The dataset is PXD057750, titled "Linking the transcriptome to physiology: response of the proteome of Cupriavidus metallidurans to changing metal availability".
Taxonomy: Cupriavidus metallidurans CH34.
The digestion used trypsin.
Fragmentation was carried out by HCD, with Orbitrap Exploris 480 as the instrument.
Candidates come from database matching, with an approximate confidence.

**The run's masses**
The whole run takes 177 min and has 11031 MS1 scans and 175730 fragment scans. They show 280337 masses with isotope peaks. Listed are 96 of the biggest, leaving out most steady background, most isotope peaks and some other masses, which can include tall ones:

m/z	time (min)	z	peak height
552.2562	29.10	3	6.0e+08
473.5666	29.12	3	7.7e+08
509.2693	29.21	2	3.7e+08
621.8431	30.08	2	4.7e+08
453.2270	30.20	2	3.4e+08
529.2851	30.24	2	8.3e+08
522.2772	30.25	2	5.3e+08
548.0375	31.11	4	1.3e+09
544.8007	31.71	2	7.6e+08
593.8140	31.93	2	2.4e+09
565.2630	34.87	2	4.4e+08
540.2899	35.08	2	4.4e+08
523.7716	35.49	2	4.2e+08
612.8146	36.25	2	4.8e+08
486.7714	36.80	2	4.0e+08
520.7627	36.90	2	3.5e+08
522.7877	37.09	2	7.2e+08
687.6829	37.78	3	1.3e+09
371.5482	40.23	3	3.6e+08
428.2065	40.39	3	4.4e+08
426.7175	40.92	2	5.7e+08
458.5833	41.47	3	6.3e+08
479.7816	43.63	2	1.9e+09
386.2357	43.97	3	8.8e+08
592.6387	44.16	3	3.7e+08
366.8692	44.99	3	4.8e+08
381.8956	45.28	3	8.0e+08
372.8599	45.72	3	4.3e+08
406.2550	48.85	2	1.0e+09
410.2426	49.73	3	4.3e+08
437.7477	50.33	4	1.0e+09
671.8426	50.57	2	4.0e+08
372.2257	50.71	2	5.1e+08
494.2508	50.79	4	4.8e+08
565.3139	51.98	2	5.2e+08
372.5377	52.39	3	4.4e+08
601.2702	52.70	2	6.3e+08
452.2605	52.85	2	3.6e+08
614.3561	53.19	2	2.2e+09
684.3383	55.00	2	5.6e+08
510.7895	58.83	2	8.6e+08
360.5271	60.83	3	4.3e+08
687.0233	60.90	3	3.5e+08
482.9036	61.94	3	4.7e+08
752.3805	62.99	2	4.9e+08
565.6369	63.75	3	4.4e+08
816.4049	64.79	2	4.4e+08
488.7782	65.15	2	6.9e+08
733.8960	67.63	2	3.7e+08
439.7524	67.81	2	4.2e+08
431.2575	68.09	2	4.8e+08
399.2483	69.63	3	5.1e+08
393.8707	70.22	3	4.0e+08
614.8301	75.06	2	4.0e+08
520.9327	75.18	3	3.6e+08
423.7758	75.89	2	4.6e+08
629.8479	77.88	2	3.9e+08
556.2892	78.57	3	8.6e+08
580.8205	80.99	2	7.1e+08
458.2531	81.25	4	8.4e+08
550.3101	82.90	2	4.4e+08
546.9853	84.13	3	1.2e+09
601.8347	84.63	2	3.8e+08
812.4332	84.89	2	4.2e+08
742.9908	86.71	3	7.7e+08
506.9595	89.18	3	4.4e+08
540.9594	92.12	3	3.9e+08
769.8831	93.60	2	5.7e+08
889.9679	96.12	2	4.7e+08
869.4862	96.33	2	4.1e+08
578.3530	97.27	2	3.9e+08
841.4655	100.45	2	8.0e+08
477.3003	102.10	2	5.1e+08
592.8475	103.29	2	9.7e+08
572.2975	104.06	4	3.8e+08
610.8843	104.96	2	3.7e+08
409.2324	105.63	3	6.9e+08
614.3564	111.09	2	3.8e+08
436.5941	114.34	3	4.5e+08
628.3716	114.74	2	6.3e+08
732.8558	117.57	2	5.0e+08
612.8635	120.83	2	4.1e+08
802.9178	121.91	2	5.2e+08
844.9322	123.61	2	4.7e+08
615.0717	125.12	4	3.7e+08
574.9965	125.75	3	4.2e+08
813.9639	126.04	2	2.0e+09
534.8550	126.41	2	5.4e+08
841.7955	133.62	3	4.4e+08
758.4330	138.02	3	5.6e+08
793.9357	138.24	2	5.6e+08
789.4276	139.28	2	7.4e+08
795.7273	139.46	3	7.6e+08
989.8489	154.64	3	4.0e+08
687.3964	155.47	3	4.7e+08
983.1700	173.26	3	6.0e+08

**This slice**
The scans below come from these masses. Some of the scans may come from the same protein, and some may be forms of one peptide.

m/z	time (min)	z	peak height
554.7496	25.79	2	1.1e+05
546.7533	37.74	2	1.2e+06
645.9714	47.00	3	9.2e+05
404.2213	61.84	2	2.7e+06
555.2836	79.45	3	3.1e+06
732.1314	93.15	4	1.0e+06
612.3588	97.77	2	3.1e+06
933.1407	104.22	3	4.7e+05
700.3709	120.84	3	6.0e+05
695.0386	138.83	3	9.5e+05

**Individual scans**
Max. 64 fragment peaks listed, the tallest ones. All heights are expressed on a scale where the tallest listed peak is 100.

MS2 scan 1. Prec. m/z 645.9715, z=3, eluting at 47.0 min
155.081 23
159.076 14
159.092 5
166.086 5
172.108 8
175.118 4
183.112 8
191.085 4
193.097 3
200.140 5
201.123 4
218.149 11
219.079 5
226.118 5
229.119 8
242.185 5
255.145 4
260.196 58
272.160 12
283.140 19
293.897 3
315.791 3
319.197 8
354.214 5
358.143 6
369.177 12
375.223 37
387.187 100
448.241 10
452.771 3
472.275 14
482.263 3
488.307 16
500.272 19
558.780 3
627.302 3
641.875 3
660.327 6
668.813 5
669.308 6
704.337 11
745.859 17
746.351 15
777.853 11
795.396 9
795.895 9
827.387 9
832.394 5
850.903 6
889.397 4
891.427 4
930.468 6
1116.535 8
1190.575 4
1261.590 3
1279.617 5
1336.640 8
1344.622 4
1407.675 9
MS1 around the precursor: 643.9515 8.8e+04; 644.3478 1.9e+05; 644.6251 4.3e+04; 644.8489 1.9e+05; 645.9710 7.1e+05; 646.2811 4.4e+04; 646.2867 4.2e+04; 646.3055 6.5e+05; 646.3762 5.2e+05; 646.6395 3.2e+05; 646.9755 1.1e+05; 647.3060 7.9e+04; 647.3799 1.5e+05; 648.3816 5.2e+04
ID: GPQVM(ox)AGYWNRPDETAK
Confidence in the match: very high, 99%
Other contenders: none
Assigned peaks:
218.149 → y2
319.197 → y3
448.241 → y4
660.327 → y6
930.468 → y8
1116.535 → y9
558.780 → y9 2+
1279.617 → y10
1336.640 → y11
668.813 → y11 2+
1407.675 → y12
704.337 → y12 2+
777.853 → y13 2+
827.387 → y14 2+
891.427 → y15 2+
155.081 → b2
283.140 → b3
200.140 → y2-H2O
201.123 → y2-NH3
1261.590 → y10-H2O
745.859 → y13-CH4SO 2+
795.396 → y14-CH4SO 2+
255.145 → a3
159.092 → Imm-W
669.308 → y11 2+ isotope
795.895 → y14-CH4SO 2+ isotope

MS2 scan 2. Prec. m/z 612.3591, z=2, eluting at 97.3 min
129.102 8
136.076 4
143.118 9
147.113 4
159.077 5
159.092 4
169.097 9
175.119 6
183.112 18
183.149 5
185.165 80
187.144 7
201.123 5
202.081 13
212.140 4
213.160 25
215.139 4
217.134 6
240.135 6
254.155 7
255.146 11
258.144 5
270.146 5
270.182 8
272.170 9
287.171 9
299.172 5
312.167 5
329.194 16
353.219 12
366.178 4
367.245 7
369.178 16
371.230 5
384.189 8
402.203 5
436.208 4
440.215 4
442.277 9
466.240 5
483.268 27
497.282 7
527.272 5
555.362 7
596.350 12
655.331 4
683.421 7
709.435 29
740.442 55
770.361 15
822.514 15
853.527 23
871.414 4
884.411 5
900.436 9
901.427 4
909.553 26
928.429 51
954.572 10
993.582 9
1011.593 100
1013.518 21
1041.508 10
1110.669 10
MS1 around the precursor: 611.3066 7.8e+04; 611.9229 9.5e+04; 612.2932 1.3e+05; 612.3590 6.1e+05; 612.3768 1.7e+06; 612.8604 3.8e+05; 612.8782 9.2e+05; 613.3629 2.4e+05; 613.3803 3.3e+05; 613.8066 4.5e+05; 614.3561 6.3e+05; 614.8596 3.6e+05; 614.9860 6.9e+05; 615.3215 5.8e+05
ID: SGGLSILIPNPR
Confidence in the match: very high, 99%
Other contenders: none
Assigned peaks:
175.119 → y1
272.170 → y2
483.268 → y4
596.350 → y5
709.435 → y6
822.514 → y7
909.553 → y8
202.081 → b3
402.203 → b5
255.146 → y2-NH3
466.240 → y4-NH3
384.189 → b5-H2O
Likely interfering peptide: IVGTLGQILGPR, charge 2, m/z 612.38; its peaks: b2 213.160, b3 270.182, y3 329.194, b4 371.230, y4 442.277, y5 555.362, y6 683.421, y7 740.442, y8 853.527, y9 954.572, y10 1011.593, y11 1110.669

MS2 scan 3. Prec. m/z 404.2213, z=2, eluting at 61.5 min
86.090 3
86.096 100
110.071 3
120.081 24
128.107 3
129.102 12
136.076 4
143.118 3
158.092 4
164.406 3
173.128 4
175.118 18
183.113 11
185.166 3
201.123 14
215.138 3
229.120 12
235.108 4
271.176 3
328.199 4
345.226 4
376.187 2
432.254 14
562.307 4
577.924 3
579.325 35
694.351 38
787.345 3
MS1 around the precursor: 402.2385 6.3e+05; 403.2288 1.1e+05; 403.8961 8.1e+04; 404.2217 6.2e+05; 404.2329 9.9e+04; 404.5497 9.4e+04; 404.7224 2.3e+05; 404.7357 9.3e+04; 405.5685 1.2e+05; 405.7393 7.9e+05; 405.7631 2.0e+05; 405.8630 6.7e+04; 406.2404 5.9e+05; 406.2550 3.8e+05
ID: IDFSGLR
Confidence in the match: very high, 99%
Other contenders: none
Assigned peaks:
175.118 → y1
345.226 → y3
432.254 → y4
579.325 → y5
694.351 → y6
229.120 → b2
376.187 → b3
158.092 → y1-NH3
271.176 → y2-NH3
328.199 → y3-NH3
562.307 → y5-NH3
201.123 → a2
235.108 → internal-FS
86.096 → Imm-L/I
120.081 → Imm-F

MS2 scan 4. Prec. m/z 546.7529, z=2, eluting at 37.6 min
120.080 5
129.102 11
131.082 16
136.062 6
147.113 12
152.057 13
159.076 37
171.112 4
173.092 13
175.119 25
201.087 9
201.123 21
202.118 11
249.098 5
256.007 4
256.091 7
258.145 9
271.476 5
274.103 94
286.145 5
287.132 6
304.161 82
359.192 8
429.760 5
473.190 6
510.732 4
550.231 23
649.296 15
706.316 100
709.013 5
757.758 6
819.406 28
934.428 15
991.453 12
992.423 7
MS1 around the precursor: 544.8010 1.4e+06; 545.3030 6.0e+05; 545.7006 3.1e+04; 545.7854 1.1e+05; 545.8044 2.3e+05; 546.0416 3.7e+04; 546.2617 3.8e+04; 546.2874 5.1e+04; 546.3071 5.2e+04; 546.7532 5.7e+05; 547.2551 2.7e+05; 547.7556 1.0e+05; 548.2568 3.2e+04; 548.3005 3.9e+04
ID: TGDIGVMDER
Confidence in the match: very high, 99%
Other contenders: none
Assigned peaks:
175.119 → y1
304.161 → y2
550.231 → y4
649.296 → y5
706.316 → y6
819.406 → y7
934.428 → y8
991.453 → y9
159.076 → b2
274.103 → b3
287.132 → y2-NH3
256.091 → b3-H2O
131.082 → a2
171.112 → internal-IG

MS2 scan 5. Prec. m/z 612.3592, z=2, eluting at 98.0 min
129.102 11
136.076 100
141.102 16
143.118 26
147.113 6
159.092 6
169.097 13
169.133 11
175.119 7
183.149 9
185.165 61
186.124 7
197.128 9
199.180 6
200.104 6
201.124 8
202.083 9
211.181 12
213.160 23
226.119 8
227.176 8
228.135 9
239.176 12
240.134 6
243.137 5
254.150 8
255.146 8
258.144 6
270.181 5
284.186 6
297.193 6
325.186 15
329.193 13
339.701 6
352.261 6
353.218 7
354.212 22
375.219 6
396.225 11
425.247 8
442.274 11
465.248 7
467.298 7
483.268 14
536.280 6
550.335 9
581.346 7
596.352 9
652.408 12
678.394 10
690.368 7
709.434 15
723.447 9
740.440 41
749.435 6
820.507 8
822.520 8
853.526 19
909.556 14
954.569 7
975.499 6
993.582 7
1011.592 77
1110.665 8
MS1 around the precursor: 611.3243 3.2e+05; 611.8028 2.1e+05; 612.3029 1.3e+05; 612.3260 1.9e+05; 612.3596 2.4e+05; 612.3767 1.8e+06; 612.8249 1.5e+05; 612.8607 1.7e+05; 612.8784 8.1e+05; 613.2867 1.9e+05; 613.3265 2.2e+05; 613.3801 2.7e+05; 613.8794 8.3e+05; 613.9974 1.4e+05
The same precursor as scan 2. The peaks in common include scan 2's b3, y1, y4, y5, y6, y7 and y8.
ID: SGGLSILIPNPR
Confidence in the match: high, 90%
Other contenders: none
Assigned peaks:
175.119 → y1
483.268 → y4
596.352 → y5
709.434 → y6
822.520 → y7
909.556 → y8
202.083 → b3
255.146 → y2-NH3
723.447 → b8-H2O
Likely interfering peptide: IVGTLGQILGPR, charge 2, m/z 612.38; its peaks: b2 213.160, b3 270.181, y3 329.193, y7 740.440, y8 853.526, y9 954.569, y10 1011.592, y11 1110.665

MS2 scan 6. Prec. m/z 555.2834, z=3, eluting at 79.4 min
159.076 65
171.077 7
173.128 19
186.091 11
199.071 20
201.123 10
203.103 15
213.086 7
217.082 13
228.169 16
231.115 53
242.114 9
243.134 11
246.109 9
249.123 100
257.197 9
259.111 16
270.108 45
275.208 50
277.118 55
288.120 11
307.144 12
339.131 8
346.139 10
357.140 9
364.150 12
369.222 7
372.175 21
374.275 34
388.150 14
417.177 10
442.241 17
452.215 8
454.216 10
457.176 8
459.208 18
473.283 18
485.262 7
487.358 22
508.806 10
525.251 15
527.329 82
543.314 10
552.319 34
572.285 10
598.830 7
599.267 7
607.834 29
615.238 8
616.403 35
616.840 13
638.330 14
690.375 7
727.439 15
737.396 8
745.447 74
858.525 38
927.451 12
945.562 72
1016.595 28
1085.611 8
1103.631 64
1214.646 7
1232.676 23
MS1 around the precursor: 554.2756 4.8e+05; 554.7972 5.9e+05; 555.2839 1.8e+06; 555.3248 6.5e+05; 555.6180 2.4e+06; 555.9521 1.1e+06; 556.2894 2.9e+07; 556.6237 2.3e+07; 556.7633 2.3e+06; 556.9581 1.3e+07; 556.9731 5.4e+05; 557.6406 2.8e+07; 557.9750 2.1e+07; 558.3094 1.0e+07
ID: KDPALSEADVIAFC(cam)K
Confidence in the match: high, 90%
Other contenders: none
Assigned peaks:
307.144 → y2
454.216 → y3
525.251 → y4
638.330 → y5
737.396 → y6
927.451 → b9

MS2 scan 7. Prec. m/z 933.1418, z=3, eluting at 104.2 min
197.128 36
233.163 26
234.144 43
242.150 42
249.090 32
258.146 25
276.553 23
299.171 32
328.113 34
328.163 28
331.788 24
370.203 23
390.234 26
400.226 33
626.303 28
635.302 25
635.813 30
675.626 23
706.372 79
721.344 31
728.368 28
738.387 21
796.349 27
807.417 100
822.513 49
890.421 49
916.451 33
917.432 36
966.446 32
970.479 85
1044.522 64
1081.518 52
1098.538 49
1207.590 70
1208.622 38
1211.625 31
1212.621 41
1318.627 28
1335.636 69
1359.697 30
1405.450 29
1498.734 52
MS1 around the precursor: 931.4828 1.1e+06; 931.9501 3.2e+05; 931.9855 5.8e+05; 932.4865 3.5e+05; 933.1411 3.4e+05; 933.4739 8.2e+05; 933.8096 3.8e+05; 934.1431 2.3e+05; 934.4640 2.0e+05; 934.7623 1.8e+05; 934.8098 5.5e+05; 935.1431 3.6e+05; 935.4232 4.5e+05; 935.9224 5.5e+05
ID: MTLKPVNTGPDDVAFLQYTGGTTGVSK
Confidence in the match: high, 90%
Other contenders: none
Assigned peaks:
234.144 → y2
390.234 → y4
706.372 → y8
807.417 → y9
970.479 → y10
1098.538 → y11
1211.625 → y12
635.302 → b12 2+
1081.518 → y11-NH3
328.163 → b3-H2O
626.303 → b12-H2O 2+
328.113 → internal-PDD
1212.621 → y12 isotope

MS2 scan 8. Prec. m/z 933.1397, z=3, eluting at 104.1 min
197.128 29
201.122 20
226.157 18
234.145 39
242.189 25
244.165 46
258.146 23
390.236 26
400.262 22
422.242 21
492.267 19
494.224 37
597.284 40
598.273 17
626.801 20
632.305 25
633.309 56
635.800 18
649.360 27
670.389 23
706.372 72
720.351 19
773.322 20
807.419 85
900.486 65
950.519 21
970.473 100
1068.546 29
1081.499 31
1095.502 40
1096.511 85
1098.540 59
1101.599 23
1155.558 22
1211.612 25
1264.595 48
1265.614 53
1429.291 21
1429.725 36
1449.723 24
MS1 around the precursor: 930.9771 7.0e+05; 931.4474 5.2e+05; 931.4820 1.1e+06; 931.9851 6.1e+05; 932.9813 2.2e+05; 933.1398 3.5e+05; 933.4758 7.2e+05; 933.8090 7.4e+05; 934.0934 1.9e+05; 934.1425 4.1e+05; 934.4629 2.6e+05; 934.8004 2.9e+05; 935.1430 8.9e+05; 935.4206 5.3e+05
The same precursor as scan 7 and at about the same time. The peaks in common include scan 7's y2, y4, y8, y9, y10, y11 and y12.
ID: MTLKPVNTGPDDVAFLQYTGGTTGVSK
Confidence in the match: high, 90%
Other contenders: none
Assigned peaks:
234.145 → y2
390.236 → y4
649.360 → y7
706.372 → y8
807.419 → y9
970.473 → y10
1098.540 → y11
1211.612 → y12
1429.725 → y14
670.389 → b6
720.351 → b14 2+
1081.499 → y11-NH3
626.801 → b12-NH3 2+
258.146 → internal-TGV

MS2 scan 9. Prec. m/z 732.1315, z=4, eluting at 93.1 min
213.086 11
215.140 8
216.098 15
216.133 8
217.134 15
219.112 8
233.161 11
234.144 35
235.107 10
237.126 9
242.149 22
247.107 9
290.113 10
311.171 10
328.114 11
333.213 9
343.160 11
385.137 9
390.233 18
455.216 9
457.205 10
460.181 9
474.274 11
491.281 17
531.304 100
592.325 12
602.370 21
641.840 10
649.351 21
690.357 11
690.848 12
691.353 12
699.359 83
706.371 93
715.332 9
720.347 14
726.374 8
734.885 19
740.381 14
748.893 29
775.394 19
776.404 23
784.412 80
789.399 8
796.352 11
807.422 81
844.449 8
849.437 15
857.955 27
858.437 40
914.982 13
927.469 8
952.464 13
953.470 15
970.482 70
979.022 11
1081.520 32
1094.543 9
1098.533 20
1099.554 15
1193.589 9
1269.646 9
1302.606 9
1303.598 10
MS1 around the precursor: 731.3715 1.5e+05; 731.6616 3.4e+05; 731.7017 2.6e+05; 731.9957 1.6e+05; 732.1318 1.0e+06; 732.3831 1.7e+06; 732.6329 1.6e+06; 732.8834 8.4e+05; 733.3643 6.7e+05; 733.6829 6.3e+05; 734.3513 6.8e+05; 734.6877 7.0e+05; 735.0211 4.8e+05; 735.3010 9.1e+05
Against scan 7, this peptide measures about 128.09 Da heavier. Shared peaks include scan 7's y2, y4, y8, y9, y10 and y11. Shifted by that mass, divided by the ion's charge: scan 7's b12 2+ to 699.359 (b13 2+ here).
ID: KMTLKPVNTGPDDVAFLQYTGGTTGVSK
Confidence in the match: very high, 99%
Other contenders: none
Assigned peaks:
234.144 → y2
333.213 → y3
390.233 → y4
491.281 → y5
592.325 → y6
649.351 → y7
706.371 → y8
807.422 → y9
970.482 → y10
1098.533 → y11
474.274 → b4
602.370 → b5
641.840 → b12 2+
699.359 → b13 2+
748.893 → b14 2+
784.412 → b15 2+
857.955 → b16 2+
216.133 → y2-H2O
789.399 → y9-H2O
952.464 → y10-H2O
953.470 → y10-NH3
1081.520 → y11-NH3
690.357 → b13-H2O 2+
690.848 → b13-NH3 2+
740.381 → b14-NH3 2+
775.394 → b15-H2O 2+
849.437 → b16-NH3 2+
213.086 → internal-PD
215.140 → internal-TL
216.098 → internal-NT
219.112 → internal-AF
242.149 → internal-LQ
311.171 → internal-PVN
328.114 → internal-PDD
385.137 → internal-GPDD
691.353 → b13-NH3 2+ isotope

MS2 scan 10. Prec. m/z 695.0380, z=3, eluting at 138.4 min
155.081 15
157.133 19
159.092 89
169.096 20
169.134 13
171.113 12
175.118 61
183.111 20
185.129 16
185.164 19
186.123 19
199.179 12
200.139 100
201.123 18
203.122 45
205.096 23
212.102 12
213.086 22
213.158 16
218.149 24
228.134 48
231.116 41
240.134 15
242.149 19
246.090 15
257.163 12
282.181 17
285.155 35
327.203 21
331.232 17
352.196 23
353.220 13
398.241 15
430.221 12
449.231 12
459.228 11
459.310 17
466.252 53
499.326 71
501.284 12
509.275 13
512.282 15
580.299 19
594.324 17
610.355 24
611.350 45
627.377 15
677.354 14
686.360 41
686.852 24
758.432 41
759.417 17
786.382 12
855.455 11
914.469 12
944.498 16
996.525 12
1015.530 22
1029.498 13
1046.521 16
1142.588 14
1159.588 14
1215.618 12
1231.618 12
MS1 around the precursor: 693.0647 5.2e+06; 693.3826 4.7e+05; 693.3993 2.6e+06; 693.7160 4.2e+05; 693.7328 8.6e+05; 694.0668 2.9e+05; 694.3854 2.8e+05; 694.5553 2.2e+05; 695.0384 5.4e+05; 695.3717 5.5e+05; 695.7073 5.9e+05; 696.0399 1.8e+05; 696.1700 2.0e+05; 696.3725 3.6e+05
ID: NIVANVLQSEAWMQPALAK
Confidence in the match: very high, 99%
Other contenders: none
Assigned peaks:
218.149 → y2
331.232 → y3
499.326 → y5
627.377 → y6
758.432 → y7
944.498 → y8
1015.530 → y9
1231.618 → y11
228.134 → b2
327.203 → b3
398.241 → b4
512.282 → b5
611.350 → b6
201.123 → y2-NH3
610.355 → y6-NH3
594.324 → b6-NH3
200.139 → a2
157.133 → internal-AL-CO
169.096 → internal-PA
171.113 → internal-VA
185.129 → internal-AL
185.164 → internal-IV-CO
213.158 → internal-IV
242.149 → internal-LQ
282.181 → internal-PAL
285.155 → internal-VAN
353.220 → internal-PALA
159.092 → Imm-W

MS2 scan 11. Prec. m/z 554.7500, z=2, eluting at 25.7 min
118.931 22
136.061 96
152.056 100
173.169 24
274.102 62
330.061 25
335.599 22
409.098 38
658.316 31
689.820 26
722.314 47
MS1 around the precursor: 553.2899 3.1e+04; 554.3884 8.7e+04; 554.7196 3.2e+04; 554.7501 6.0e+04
ID: TGDIGVM(ox)DER
Confidence in the match: low, 60%
Other contenders: none
Assigned peaks:
722.314 → y6
274.102 → b3
658.316 → y6-CH4SO

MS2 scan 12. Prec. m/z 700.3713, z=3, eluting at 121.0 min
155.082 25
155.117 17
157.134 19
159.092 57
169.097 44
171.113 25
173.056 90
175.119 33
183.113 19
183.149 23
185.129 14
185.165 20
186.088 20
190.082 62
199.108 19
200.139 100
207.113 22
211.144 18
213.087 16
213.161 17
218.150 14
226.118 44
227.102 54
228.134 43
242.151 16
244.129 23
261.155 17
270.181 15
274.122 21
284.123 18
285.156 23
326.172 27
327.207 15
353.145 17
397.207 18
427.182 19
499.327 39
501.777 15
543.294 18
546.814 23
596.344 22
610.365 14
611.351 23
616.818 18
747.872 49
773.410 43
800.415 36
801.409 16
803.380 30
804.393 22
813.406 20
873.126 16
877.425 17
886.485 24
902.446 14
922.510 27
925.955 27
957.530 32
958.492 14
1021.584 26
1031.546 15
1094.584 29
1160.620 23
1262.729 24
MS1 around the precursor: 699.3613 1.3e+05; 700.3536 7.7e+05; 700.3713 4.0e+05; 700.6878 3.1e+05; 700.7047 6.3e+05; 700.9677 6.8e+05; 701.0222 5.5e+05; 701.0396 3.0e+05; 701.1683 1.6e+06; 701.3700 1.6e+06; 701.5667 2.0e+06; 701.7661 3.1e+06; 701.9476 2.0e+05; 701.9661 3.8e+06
Relative to scan 10, the neutral mass is about 16.00 Da heavier. The peaks in common include that scan's b2, b3, b6, y2 and y5. Shifted by that mass: scan 10's y9 to 1031.546.
ID: NIVANVLQSEAWM(ox)QPALAK
Confidence in the match: high, 90%
Other contenders: none
Assigned peaks:
218.150 → y2
499.327 → y5
1031.546 → y9
228.134 → b2
327.207 → b3
611.351 → b6
610.365 → y6-NH3
922.510 → b9-NH3
200.139 → a2
285.156 → internal-VAN
159.092 → Imm-W

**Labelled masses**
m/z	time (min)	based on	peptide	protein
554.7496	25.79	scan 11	TGDIGVM(ox)DER (uncertain)	fadD, if the peptide is right
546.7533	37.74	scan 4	TGDIGVMDER	fadD
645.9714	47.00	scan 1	GPQVM(ox)AGYWNRPDETAK	fadD
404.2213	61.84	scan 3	IDFSGLR	fadD
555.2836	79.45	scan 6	KDPALSEADVIAFC(cam)K	fadD
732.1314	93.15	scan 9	KMTLKPVNTGPDDVAFLQYTGGTTGVSK	fadD
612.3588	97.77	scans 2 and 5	SGGLSILIPNPR	fadD
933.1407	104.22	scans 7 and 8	MTLKPVNTGPDDVAFLQYTGGTTGVSK	fadD
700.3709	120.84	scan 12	NIVANVLQSEAWM(ox)QPALAK	fadD
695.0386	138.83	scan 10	NIVANVLQSEAWMQPALAK	fadD

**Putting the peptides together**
- Scans 1, 2, 3, 4, 5, 6, 7, 8, 9, 10 and 12: 8 peptides of Long-chain-fatty-acid--CoA ligase (fadD, Q1LIK6). These scans cover residues 194-221, 229-247, 278-289, 325-331, 414-430, 440-449 and 508-522 of its 560 residues. Scan 11 may belong here too.